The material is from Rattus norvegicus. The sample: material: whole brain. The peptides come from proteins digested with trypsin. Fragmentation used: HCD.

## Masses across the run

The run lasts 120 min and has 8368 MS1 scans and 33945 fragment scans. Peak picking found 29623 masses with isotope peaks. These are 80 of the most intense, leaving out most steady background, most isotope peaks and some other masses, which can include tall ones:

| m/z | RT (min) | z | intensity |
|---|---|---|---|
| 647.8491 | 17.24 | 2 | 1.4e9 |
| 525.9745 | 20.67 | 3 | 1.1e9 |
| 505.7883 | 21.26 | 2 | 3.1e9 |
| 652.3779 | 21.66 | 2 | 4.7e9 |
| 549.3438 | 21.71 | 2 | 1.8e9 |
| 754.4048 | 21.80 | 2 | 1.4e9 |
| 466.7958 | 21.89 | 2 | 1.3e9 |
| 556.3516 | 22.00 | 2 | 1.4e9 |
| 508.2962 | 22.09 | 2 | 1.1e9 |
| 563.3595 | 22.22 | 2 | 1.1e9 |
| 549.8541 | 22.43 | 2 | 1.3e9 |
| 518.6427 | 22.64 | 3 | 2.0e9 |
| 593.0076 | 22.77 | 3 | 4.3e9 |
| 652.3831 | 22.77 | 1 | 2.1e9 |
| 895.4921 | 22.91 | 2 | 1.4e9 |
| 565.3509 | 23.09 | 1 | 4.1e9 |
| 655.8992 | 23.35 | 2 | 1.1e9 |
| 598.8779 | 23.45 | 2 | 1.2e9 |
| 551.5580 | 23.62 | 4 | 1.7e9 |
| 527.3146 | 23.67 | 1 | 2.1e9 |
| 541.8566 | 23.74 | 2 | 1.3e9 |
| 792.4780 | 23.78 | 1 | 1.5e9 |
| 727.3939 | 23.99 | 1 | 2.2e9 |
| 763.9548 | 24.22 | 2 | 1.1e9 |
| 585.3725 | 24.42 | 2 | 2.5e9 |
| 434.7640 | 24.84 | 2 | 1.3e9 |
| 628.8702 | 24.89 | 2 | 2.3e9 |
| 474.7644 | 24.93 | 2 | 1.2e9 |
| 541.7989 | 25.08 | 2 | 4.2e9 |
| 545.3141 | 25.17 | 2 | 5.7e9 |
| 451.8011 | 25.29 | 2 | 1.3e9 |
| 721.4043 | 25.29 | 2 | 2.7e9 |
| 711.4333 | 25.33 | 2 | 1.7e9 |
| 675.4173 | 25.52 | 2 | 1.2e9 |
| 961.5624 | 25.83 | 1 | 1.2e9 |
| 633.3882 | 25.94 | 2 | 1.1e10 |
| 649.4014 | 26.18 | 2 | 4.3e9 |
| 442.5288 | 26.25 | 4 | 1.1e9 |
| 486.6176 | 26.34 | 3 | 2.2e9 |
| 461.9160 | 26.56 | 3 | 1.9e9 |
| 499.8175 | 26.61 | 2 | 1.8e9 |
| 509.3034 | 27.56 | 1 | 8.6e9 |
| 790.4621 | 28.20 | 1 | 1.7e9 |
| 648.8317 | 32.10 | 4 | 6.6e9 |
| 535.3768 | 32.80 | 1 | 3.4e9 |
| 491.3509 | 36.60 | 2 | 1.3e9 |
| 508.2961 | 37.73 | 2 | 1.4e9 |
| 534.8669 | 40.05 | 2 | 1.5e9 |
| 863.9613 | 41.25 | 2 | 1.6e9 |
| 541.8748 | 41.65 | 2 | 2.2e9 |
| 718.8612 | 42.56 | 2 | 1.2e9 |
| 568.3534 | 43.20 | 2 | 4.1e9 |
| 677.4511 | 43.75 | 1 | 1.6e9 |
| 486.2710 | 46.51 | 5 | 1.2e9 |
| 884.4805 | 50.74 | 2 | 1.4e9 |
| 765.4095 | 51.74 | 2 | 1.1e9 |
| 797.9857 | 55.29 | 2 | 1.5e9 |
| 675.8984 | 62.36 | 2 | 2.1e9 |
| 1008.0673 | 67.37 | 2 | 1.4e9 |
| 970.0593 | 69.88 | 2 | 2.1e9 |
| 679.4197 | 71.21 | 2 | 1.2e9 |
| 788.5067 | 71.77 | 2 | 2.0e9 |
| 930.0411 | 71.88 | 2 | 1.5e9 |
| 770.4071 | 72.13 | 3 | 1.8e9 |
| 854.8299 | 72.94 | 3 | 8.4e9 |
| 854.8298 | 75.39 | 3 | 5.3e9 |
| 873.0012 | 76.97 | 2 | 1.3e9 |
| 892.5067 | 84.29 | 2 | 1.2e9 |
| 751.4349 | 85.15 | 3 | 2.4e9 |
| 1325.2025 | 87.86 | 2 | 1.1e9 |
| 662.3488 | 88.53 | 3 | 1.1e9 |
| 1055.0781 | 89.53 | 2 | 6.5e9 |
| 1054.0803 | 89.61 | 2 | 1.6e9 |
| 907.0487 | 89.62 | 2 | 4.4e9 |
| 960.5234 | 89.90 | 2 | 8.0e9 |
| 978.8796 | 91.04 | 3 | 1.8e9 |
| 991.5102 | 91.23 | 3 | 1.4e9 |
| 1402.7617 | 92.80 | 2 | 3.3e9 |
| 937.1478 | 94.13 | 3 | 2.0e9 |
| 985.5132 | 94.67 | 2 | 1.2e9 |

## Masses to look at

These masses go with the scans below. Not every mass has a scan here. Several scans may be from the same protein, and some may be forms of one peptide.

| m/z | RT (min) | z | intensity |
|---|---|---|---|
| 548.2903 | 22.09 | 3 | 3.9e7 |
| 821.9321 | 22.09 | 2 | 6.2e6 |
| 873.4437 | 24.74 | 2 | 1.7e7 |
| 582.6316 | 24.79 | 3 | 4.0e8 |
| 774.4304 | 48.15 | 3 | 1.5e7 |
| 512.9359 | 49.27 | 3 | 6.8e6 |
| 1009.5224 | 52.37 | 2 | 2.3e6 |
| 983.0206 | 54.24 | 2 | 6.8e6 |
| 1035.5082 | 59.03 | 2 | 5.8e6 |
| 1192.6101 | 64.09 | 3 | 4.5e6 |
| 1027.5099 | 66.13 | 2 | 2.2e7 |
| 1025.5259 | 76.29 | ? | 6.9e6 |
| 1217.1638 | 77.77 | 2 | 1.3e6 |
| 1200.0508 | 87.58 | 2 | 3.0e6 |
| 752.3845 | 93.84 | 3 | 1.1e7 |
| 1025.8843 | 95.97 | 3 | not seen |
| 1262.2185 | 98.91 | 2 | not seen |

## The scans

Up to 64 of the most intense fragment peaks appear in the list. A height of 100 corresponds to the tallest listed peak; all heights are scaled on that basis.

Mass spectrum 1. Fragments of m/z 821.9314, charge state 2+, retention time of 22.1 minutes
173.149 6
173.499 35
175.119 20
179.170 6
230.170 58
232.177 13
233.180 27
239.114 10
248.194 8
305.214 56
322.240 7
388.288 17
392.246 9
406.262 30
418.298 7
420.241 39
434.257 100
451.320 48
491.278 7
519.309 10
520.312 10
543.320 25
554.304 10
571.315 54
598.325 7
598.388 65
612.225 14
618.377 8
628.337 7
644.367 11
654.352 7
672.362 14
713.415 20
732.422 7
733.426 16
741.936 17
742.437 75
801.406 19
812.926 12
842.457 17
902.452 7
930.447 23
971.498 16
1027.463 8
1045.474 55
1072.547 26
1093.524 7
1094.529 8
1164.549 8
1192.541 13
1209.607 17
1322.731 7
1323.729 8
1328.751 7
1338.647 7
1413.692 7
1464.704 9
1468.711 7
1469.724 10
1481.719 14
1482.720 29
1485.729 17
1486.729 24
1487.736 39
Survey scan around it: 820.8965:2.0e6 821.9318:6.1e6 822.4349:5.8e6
Putative peptide: (tmtpro)-EHTEEDFK(tmtpro) - 0.99
Protein: Mitochondrial ribosomal protein L48 (Mrpl48, A0ABK0LPD6)
Fragment ions:
239.11,int HT
305.21,intact tag
406.26,a1
434.26,b1
451.32,y1
543.32,a2
571.32,b2
598.39,y2
644.37,a3
654.35,b3-H2O
672.36,b3
713.42,y3
801.41,b4
812.93,precursor-H2O 2+
842.46,y4
902.45,a5
930.45,b5
971.50,y5
1027.46,b6-H2O
1045.47,b6
1072.55,y6
1164.55,a7
1192.54,b7
1209.61,y7

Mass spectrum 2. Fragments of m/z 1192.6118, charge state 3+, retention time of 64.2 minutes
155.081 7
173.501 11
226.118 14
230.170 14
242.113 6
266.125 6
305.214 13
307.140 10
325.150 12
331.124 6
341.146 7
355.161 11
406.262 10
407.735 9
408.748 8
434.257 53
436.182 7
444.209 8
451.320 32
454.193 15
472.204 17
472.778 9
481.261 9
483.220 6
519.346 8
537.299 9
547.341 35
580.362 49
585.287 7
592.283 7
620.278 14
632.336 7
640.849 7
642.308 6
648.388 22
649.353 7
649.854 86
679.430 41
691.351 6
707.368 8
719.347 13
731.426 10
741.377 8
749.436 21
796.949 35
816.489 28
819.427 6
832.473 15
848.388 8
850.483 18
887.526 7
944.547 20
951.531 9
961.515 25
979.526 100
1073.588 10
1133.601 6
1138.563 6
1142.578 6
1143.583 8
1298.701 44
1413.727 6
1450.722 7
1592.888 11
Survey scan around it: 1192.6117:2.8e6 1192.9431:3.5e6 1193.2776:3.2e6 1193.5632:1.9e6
Putative peptide: (tmtpro)-EITTTEPGSTEIGVSDQLDPQEGAHVEK(tmtpro) - 0.99
Protein: Golgi brefeldin A resistant guanine nucleotide exchange factor 1 (Gbf1, A0ABK0LGF9)
Fragment ions:
155.08,int PG
226.12,int PQ
242.11,int PGS
266.13,int GAH
305.21,intact tag
331.12,int SDQ
341.15,int DPQ
355.16,int PQE
406.26,a1
408.75,y4 2+
434.26,b1
444.21,int SDQL
451.32,y1
472.20,int DQLD
472.78,y6 2+
483.22,int PQEGA
519.35,a2
537.30,y7 2+
547.34,b2
580.36,y2
585.29,int PGSTEI
620.28,int PQEGAH
640.85,y9-H2O 2+
648.39,b3
649.85,y9 2+
679.43,y3
707.37,y10 2+
731.43,b4-H2O
749.44,b4
816.49,y4
819.43,y12-NH3 2+
832.47,b5-H2O
850.48,b5
887.53,y5
944.55,y6
951.53,a6
961.52,b6-H2O
979.53,b6
1073.59,y7
1133.60,b8
1298.70,y9
1413.73,y10
1450.72,b11

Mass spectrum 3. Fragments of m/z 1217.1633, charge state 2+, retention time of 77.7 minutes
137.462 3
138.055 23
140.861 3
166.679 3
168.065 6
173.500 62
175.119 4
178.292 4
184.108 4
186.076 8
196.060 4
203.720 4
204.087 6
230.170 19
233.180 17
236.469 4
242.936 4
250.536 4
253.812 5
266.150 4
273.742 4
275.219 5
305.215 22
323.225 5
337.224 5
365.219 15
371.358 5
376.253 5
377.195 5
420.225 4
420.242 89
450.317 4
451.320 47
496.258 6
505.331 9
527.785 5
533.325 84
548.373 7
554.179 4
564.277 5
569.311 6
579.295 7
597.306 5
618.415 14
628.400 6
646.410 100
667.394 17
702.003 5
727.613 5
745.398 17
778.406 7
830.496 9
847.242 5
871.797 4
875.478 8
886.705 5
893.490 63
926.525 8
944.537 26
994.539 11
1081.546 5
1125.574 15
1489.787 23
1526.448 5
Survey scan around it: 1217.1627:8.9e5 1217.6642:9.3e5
Putative peptide: (tmtpro)-DILPSNPPAVMTPESEK(tmtpro) - 0.99
Protein: Protein KTI12 homolog (Kti12, Q5I0L7)
Fragment ions:
266.15,int PPA
305.22,intact tag
365.22,int PPAV
420.24,b1
451.32,y1
496.26,int PPAVM
505.33,a2
533.33,b2
564.28,int PSNPPA
597.31,int PPAVMT
618.42,a3
628.40,b3-H2O
646.41,b3
667.39,y3
745.40,y11 2+
830.50,b5
875.48,y5-H2O
893.49,y5
926.53,b6-H2O
944.54,b6
994.54,y6
1125.57,y7
1489.79,y11

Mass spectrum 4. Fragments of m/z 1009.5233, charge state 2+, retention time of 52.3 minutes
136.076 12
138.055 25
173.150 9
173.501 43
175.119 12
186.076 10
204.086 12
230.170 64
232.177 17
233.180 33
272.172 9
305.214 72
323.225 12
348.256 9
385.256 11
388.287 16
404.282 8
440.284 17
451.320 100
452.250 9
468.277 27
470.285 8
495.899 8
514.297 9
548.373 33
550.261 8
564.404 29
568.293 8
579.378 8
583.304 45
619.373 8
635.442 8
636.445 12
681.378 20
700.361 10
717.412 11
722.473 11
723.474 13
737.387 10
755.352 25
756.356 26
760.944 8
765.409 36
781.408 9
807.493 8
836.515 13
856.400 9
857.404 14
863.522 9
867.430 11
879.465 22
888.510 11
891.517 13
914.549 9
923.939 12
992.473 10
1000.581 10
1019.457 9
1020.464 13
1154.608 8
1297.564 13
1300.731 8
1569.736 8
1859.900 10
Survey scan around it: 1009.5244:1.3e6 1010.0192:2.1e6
Putative peptide: (tmtpro)-YDGDTYYNSALK(tmtpro) - 0.99
Protein: Ig-like domain-containing protein (A0ABK0LP92)
Fragment ions:
136.08,imm. Y
305.21,intact tag
440.28,a1
451.32,y1
468.28,b1
564.40,y2
583.30,b2
635.44,y3
722.47,y4
755.35,b4
836.52,y5
856.40,b5
1019.46,b6

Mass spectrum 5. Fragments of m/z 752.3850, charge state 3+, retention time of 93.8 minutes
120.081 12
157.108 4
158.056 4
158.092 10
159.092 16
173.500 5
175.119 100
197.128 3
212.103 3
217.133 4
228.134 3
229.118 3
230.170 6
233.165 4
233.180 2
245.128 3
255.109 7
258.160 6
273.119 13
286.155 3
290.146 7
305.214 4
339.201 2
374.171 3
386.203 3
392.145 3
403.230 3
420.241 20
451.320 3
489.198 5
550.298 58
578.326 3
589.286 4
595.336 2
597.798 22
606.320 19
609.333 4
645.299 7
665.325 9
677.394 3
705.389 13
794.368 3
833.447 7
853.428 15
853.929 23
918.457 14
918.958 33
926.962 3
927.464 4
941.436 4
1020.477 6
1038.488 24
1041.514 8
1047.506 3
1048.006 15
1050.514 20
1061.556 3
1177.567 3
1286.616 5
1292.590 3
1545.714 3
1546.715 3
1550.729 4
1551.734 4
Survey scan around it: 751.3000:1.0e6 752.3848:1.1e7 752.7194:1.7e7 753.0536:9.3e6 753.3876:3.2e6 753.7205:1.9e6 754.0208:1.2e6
Putative peptide: (tmtpro)-DWVQLDRPFEDFIDR - 0.99
Protein: Phospholipase D2 (Pld2, P70498)
Fragment ions:
120.08,imm. F
157.11,y1-H2O
158.09,y1-NH3
159.09,imm. W
175.12,y1
217.13,int PF-CO
228.13,int VQ
229.12,int LD
245.13,int PF
258.16,int WV-CO
273.12,y2-NH3
286.16,int WV
290.15,y2
305.21,intact tag
374.17,int PFE
386.20,y3-NH3
392.15,int FED
403.23,y3
420.24,b1
489.20,int PFED
550.30,y4
578.33,a2
589.29,y9-NH3 2+
597.80,y9 2+
606.32,b2
609.33,b7 2+
665.33,y5
677.39,a3
705.39,b3
794.37,y6
833.45,b4
853.43,b11 2+
853.93,b11 2+ isotope
918.46,y14 2+
926.96,b12 2+
927.46,b12 2+ isotope
941.44,y7
1020.48,y8-H2O
1038.49,y8
1061.56,b6
1177.57,y9-NH3
1292.59,y10-NH3

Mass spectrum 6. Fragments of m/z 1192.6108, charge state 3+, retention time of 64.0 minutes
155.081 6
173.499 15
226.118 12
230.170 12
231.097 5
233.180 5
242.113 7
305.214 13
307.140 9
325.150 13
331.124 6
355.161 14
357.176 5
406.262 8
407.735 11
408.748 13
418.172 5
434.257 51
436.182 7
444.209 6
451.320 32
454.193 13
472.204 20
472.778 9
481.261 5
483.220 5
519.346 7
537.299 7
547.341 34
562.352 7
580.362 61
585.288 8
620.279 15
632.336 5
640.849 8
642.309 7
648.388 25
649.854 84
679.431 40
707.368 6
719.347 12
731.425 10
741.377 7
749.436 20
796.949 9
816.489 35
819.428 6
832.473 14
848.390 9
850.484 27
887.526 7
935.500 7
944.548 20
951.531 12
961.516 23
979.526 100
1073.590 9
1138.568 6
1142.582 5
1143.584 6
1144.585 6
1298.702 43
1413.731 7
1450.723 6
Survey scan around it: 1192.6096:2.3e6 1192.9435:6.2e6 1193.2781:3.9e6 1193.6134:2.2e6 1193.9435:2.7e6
The same precursor as scan 2 and at about the same time. The peaks in common include scan 2's y6, y6 2+, y7, y7 2+, y9, y9 2+, y10 and y10 2+.
Putative peptide: (tmtpro)-EITTTEPGSTEIGVSDQLDPQEGAHVEK(tmtpro) - 0.99
Protein: Golgi brefeldin A resistant guanine nucleotide exchange factor 1 (Gbf1, A0ABK0LGF9)
Fragment ions:
155.08,int PG
226.12,int PQ
231.10,int TE
242.11,int PGS
305.21,intact tag
331.12,int SDQ
355.16,int PQE
357.18,int DQL
406.26,a1
408.75,y4 2+
434.26,b1
444.21,int SDQL
451.32,y1
472.20,int DQLD
472.78,y6 2+
483.22,int PQEGA
519.35,a2
537.30,y7 2+
547.34,b2
562.35,y2-H2O
580.36,y2
585.29,int PGSTEI
620.28,int PQEGAH
640.85,y9-H2O 2+
648.39,b3
649.85,y9 2+
679.43,y3
707.37,y10 2+
731.43,b4-H2O
749.44,b4
816.49,y4
819.43,y12-NH3 2+
832.47,b5-H2O
850.48,b5
887.53,y5
944.55,y6
951.53,a6
961.52,b6-H2O
979.53,b6
1073.59,y7
1298.70,y9
1413.73,y10
1450.72,b11

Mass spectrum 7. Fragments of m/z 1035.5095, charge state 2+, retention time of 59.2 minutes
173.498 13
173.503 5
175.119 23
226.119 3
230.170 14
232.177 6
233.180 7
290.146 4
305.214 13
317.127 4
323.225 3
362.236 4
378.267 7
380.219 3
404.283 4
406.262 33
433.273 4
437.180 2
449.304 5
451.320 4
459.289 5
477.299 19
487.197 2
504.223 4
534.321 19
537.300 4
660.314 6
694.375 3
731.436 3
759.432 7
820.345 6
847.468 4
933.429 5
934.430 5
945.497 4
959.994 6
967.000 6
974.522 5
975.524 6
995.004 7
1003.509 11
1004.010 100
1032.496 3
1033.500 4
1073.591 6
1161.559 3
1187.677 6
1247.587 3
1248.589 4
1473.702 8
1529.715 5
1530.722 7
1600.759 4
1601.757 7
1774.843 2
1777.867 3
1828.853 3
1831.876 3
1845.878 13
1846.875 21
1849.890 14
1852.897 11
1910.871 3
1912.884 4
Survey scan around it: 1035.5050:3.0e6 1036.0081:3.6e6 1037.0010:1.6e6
Putative peptide: (tmtpro)-TAGPQSQVLC(cam)GVMM(ox)DR - 0.90; else (tmtpro)-TAGPQSQVLC(cam)GVM(ox)MDR - 0.05
These differ only in where the modification sits.
Protein: Alpha-adducin (Add1, Q63028)
Fragment ions (first sequence):
175.12,y1
226.12,int AGP
290.15,y2
305.21,intact tag
317.13,int C(cam)GV
378.27,a1
406.26,b1
437.18,y3
449.30,a2
459.29,b2-H2O
477.30,b2
504.22,y4-CH4SO
534.32,b3
660.31,y6-CH4SO
731.44,a5
759.43,b5
820.35,y7-CH4SO
933.43,y8-CH4SO
934.43,y8-CH4SO isotope
974.52,b7
1003.51,precursor-CH4SO 2+
1032.50,y9-CH4SO
1033.50,y9-CH4SO isotope
1073.59,b8
1247.59,y11-CH4SO
1248.59,y11-CH4SO isotope
1529.72,y14-CH4SO
1530.72,y14-CH4SO isotope
1600.76,y15-CH4SO
1601.76,y15-CH4SO isotope

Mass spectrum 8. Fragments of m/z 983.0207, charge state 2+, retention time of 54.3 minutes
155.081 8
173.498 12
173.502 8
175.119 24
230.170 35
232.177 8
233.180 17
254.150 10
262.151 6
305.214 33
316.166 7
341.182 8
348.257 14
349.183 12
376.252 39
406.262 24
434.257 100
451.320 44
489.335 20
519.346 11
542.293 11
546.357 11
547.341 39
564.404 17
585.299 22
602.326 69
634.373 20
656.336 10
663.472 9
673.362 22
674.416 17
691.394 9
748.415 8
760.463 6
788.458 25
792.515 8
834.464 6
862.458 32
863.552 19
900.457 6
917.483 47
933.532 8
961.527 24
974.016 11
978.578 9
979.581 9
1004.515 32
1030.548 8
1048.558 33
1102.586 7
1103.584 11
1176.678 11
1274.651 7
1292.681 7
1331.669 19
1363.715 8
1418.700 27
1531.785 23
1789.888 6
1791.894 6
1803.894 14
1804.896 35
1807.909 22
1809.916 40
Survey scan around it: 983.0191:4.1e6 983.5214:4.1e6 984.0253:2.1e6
Putative peptide: (tmtpro)-EISGGNVSPFAPGVSSR - 0.99
Protein: HEAT repeat containing 5B (Heatr5b, A0ABK0LGW6)
Fragment ions:
155.08,int PG
175.12,y1
254.15,int PGV
262.15,y2
305.21,intact tag
316.17,int PFA
341.18,int PGVS
349.18,y3
406.26,a1
434.26,b1
519.35,a2
547.34,b2
585.30,y6-NH3
602.33,y6
634.37,b3
656.34,y7-NH3
673.36,y7
691.39,b4
748.42,b5
834.46,a6
862.46,b6
900.46,y9-NH3
917.48,y9
933.53,a7
961.53,b7
974.02,precursor-H2O 2+
1004.52,y10
1030.55,b8-H2O
1048.56,b8
1103.58,y11
1274.65,y13
1292.68,b10
1331.67,y14
1363.72,b11
1418.70,y15
1531.79,y16

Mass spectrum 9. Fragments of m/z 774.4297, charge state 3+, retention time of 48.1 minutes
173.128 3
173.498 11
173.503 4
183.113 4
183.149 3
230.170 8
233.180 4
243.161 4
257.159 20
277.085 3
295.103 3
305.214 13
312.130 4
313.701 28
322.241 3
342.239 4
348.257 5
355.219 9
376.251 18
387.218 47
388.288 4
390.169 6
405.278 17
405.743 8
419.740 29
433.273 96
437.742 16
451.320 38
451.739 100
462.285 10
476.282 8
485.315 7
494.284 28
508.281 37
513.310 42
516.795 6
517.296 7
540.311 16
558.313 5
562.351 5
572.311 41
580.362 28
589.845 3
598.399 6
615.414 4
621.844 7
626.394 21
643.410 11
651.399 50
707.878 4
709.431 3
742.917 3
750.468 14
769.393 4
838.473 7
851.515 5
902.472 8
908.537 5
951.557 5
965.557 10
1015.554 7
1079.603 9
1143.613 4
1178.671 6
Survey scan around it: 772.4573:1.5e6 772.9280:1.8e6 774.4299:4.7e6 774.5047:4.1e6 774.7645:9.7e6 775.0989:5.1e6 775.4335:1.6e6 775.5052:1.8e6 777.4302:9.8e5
Putative peptide: (tmtpro)-AHLM(ox)EIQVNGGTVAEK(tmtpro) - 0.99
Protein: Large ribosomal subunit protein uL3 (Rpl3, P21531)
Fragment ions:
257.16,b2 2+
277.09,int M(ox)E
305.21,intact tag
313.70,b3 2+
348.26,a1
376.25,b1
387.22,b4 2+
390.17,int LM(ox)E
451.32,y1
451.74,b5 2+
485.32,a2
508.28,b6 2+
513.31,b2
562.35,y2-H2O
572.31,b7 2+
580.36,y2
598.40,a3
621.84,b8 2+
626.39,b3
651.40,y3
709.43,b4-CH4SO
750.47,y4
838.47,b5-CH4SO
851.52,y5
902.47,b5
908.54,y6
951.56,b6-CH4SO
965.56,y7
1015.55,b6
1079.60,y8
1143.61,b7
1178.67,y9

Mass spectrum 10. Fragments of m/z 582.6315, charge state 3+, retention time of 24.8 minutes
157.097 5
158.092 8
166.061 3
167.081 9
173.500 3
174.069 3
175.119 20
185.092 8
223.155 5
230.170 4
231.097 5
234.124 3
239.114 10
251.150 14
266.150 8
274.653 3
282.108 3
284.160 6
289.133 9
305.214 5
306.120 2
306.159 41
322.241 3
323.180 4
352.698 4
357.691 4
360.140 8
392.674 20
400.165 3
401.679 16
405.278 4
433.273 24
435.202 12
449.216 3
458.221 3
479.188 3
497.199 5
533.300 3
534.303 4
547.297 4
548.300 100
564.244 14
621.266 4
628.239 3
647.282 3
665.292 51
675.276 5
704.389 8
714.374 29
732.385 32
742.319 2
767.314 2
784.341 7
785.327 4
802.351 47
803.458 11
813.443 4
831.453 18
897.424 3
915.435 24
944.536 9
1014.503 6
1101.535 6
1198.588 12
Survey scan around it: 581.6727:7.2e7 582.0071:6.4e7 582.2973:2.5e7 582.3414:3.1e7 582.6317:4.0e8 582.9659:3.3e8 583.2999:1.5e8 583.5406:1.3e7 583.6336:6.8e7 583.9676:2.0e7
Putative peptide: (tmtpro)-QDPSVLHTEEMR - 0.99
Protein: Hsc70-interacting protein (St13, P50503)
Fragment ions:
157.10,int PS-CO
158.09,y1-NH3
167.08,int PS-H2O
175.12,y1
185.09,int PS
223.16,int LH-CO
231.10,int TE
239.11,int HT
251.15,int LH
266.15,int PSV-H2O
284.16,int PSV
289.13,y2-NH3
305.21,intact tag
306.16,y2
360.14,int TEE
392.67,y6-H2O 2+
401.68,y6 2+
405.28,a1
433.27,b1
435.20,y3
449.22,y7-H2O 2+
458.22,y7 2+
497.20,int HTEE
534.30,int PSVLH
548.30,b2
564.24,y4
647.28,y5-H2O
665.29,y5
704.39,a4
714.37,b4-H2O
732.39,b4
784.34,y6-H2O
785.33,y6-NH3
802.35,y6
803.46,a5
813.44,b5-H2O
831.45,b5
897.42,y7-H2O
915.44,y7
944.54,b6
1014.50,y8
1101.54,y9
1198.59,y10

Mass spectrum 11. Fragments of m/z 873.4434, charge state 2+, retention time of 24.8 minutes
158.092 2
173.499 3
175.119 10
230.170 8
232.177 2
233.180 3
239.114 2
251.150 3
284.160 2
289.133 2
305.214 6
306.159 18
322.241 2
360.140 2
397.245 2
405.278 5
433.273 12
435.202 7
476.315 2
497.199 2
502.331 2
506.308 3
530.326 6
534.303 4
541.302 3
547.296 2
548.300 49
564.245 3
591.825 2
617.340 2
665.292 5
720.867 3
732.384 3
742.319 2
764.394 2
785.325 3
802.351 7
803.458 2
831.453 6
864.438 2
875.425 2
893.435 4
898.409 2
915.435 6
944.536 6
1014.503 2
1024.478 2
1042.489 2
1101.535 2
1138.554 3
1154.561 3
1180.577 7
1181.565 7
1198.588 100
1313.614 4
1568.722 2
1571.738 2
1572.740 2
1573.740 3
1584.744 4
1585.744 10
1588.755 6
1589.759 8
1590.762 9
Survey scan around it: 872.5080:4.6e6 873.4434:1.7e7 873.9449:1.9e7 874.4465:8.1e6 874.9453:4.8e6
The same neutral mass as scan 10, at another charge and at about the same time. The peaks in common include that scan's y3, y4, y5, y6, y7, y8, y9 and y10.
Putative peptide: (tmtpro)-QDPSVLHTEEMR - 0.99
Protein: Hsc70-interacting protein (St13, P50503)
Fragment ions:
158.09,y1-NH3
175.12,y1
239.11,int HT
251.15,int LH
284.16,int PSV
289.13,y2-NH3
305.21,intact tag
306.16,y2
360.14,int TEE
397.25,int PSVL
405.28,a1
433.27,b1
435.20,y3
497.20,int HTEE
534.30,int PSVLH
541.30,b7 2+
548.30,b2
564.25,y4
591.83,b8 2+
665.29,y5
720.87,b10 2+
732.38,b4
785.33,y6-NH3
802.35,y6
803.46,a5
831.45,b5
864.44,precursor-H2O 2+
898.41,y7-NH3
915.44,y7
944.54,b6
1014.50,y8
1101.54,y9
1180.58,y10-H2O
1181.57,y10-NH3
1198.59,y10
1313.61,y11

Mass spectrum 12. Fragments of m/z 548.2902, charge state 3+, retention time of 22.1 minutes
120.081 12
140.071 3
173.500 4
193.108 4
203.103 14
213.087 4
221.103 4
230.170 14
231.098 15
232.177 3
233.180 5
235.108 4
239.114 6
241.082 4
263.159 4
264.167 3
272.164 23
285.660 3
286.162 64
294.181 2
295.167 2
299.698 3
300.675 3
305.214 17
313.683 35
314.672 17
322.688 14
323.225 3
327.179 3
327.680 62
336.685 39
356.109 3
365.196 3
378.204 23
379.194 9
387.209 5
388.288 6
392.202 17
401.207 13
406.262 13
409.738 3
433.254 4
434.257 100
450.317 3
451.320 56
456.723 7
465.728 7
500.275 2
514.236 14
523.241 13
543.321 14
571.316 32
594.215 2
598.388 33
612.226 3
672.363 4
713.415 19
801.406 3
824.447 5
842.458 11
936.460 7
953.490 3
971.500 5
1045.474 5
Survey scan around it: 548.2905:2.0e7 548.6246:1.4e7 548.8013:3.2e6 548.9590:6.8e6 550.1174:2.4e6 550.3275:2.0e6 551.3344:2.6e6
Same neutral mass as scan 1, at another charge and at about the same time. Recurring here: scan 1's b3, b4, b6, y1, y2, y3, y4 and y5.
Putative peptide: (tmtpro)-EHTEEDFK(tmtpro) - 0.99
Protein: Mitochondrial ribosomal protein L48 (Mrpl48, A0ABK0LPD6)
Fragment ions:
120.08,imm. F
203.10,int TE-CO
213.09,int TE-H2O
221.10,int HT-H2O
231.10,int TE
239.11,int HT
286.16,b2 2+
299.70,y2 2+
305.21,intact tag
327.68,b3-H2O 2+
336.69,b3 2+
392.20,b4-H2O 2+
401.21,b4 2+
406.26,a1
434.26,b1
451.32,y1
456.72,b5-H2O 2+
465.73,b5 2+
514.24,b6-H2O 2+
523.24,b6 2+
543.32,a2
571.32,b2
598.39,y2
672.36,b3
713.42,y3
801.41,b4
824.45,y4-H2O
842.46,y4
953.49,y5-H2O
971.50,y5
1045.47,b6

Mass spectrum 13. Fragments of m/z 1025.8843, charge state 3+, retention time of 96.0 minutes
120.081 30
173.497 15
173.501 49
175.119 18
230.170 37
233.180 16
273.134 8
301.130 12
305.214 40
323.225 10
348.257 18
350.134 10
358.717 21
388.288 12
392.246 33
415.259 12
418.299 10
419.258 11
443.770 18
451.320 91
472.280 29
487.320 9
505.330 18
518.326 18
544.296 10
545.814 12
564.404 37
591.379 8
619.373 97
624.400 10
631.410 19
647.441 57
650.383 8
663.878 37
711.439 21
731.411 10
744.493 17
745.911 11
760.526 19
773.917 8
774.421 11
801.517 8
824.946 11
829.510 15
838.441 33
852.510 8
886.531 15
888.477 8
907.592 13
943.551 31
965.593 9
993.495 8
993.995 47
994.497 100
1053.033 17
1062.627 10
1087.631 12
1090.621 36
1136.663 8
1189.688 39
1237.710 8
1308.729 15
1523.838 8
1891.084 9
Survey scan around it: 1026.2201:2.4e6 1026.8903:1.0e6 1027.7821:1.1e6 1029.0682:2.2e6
Putative peptide: (tmtpro)-SINPLGGFVHYGEVTNDFIM(ox)LK(tmtpro) - 0.99
Protein: Large ribosomal subunit protein uL3 (Rpl3, P21531)
Fragment ions:
120.08,imm. F
273.13,int HY-CO
301.13,int HY
305.21,intact tag
350.13,int YGE
392.25,b1
451.32,y1
487.32,b2-H2O
505.33,b2
564.40,y2
591.38,a3
619.37,b3
647.44,y3-CH4SO
663.88,b10 2+
711.44,y3
760.53,y4-CH4SO
773.92,b12 2+
774.42,b12 2+ isotope
801.52,a5
829.51,b5
838.44,b13 2+
886.53,b6
907.59,y5-CH4SO
943.55,b7
1053.03,b17 2+
1062.63,a8
1090.62,b8
1136.66,y7-CH4SO
1189.69,b9
1237.71,y8-CH4SO
1308.73,b10-H2O

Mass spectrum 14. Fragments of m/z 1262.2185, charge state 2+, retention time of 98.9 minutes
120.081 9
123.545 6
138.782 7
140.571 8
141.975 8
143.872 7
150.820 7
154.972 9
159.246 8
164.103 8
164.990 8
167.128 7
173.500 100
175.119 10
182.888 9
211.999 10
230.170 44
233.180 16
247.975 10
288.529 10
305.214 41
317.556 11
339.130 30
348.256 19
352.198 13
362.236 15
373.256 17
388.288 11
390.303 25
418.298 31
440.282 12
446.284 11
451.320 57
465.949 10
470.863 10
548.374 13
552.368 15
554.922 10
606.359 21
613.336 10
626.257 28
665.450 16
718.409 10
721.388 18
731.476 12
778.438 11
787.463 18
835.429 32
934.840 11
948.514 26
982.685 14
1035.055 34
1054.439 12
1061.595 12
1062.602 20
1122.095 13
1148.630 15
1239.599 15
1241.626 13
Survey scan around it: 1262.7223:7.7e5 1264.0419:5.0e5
Putative peptide: (tmtpro)-GMIDNLLSPNLIDSALTK(tmtpro) - 0.99
Protein: Glia-derived nexin (Serpine2, P07092)
Fragment ions:
305.21,intact tag
362.24,b1
451.32,y1
552.37,y2
606.36,b3
665.45,y3
721.39,b4
835.43,b5
948.51,b6
1061.60,b7
1148.63,b8

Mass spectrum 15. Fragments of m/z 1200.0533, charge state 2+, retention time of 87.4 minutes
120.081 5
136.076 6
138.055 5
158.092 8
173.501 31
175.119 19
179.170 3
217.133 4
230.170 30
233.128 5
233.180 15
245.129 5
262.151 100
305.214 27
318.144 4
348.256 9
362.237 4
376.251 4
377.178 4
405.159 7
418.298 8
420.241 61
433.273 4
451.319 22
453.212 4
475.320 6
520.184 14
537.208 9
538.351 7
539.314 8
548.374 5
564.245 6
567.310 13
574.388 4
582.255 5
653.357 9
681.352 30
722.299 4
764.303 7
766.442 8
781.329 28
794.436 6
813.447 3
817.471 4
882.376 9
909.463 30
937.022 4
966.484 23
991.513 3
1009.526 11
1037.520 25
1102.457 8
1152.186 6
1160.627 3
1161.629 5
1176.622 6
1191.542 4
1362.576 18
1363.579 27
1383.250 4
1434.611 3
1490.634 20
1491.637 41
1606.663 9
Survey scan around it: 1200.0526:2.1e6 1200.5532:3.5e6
Putative peptide: (tmtpro)-DFNLDGAPYGYTPFC(cam)DSR - 0.99
Protein: UDP-glucose:glycoprotein glucosyltransferase 1 (Uggt1, Q9JLA3)
Fragment ions:
120.08,imm. F
136.08,imm. Y
158.09,y1-NH3
175.12,y1
217.13,int PF-CO
245.13,int PF
262.15,y2
305.21,intact tag
318.14,int PYG
377.18,y3
405.16,int PFC(cam)
420.24,b1
520.18,y4-NH3
537.21,y4
539.31,a2
567.31,b2
582.26,int PYGYT
653.36,a3
681.35,b3
764.30,y6-NH3
766.44,a4
781.33,y6
794.44,b4
882.38,y7
909.46,b5
966.48,b6
1009.53,a7
1037.52,b7
1102.46,y9
1191.54,precursor-NH3 2+
1362.58,y11
1363.58,y11 isotope
1490.63,y13

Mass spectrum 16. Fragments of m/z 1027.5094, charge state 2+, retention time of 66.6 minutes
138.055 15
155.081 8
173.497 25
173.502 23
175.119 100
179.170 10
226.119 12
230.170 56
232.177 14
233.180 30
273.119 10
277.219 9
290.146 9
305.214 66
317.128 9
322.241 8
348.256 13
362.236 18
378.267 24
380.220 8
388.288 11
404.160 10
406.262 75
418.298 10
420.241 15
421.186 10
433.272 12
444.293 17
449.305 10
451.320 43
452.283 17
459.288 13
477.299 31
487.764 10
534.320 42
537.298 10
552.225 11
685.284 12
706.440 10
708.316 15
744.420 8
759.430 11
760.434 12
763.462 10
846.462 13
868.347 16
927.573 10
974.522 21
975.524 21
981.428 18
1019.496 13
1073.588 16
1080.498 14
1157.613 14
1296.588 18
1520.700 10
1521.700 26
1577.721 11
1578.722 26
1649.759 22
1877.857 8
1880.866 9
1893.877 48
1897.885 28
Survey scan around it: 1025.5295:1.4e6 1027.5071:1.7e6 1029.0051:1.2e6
Compared with scan 7, this peptide measures about 16.00 Da lighter. The peaks in common include that scan's b1, b2, b3, b5, b7, b8, y1 and y2. Moved by the same mass: that scan's y3 to 421.19.
Putative peptide: (tmtpro)-TAGPQSQVLC(cam)GVMMDR - 0.99
Protein: Alpha-adducin (Add1, Q63028)
Fragment ions:
175.12,y1
226.12,int AGP
273.12,y2-NH3
290.15,y2
305.21,intact tag
317.13,int C(cam)GV
378.27,a1
404.16,y3-NH3
406.26,b1
421.19,y3
449.31,a2
459.29,b2-H2O
477.30,b2
534.32,b3
552.23,y4
708.32,y6
759.43,b5
846.46,b6
868.35,y7
974.52,b7
975.52,b7 isotope
981.43,y8
1073.59,b8
1080.50,y9
1520.70,y13
1577.72,y14

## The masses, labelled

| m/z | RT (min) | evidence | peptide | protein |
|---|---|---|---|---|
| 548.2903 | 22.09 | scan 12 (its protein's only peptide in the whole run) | (tmtpro)-EHTEEDFK(tmtpro) | Mrpl48 (rests on one peptide) |
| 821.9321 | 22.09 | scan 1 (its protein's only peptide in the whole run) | (tmtpro)-EHTEEDFK(tmtpro) | Mrpl48 (rests on one peptide) |
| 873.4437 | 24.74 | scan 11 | (tmtpro)-QDPSVLHTEEMR | St13 |
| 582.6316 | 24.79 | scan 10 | (tmtpro)-QDPSVLHTEEMR | St13 |
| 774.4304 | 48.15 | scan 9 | (tmtpro)-AHLM(ox)EIQVNGGTVAEK(tmtpro) | Rpl3 |
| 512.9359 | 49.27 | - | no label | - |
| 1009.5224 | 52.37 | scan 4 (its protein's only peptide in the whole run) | (tmtpro)-YDGDTYYNSALK(tmtpro) | Ig-like domain-containing protein (A0ABK0LP92) (rests on one peptide) |
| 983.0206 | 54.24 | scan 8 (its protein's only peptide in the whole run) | (tmtpro)-EISGGNVSPFAPGVSSR | Heatr5b (rests on one peptide) |
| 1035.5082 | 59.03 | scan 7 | (tmtpro)-TAGPQSQVLC(cam)GVMM(ox)DR (site uncertain) | Add1 |
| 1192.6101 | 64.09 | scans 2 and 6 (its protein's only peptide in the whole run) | (tmtpro)-EITTTEPGSTEIGVSDQLDPQEGAHVEK(tmtpro) | Gbf1 (rests on one peptide) |
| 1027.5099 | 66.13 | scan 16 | (tmtpro)-TAGPQSQVLC(cam)GVMMDR | Add1 |
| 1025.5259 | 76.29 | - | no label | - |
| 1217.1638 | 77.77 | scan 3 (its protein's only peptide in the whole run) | (tmtpro)-DILPSNPPAVMTPESEK(tmtpro) | Kti12 (rests on one peptide) |
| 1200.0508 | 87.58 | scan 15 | (tmtpro)-DFNLDGAPYGYTPFC(cam)DSR | Uggt1 |
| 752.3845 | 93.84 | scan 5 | (tmtpro)-DWVQLDRPFEDFIDR | Pld2 |
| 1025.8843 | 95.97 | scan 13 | (tmtpro)-SINPLGGFVHYGEVTNDFIM(ox)LK(tmtpro) | Rpl3 |
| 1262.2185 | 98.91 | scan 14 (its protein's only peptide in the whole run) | (tmtpro)-GMIDNLLSPNLIDSALTK(tmtpro) | Serpine2 (rests on one peptide) |

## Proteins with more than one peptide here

- Scans 9 and 13: 2 peptides of Large ribosomal subunit protein uL3 (Rpl3, P21531). These scans cover residues 178-193 and 313-334 of its 403 residues.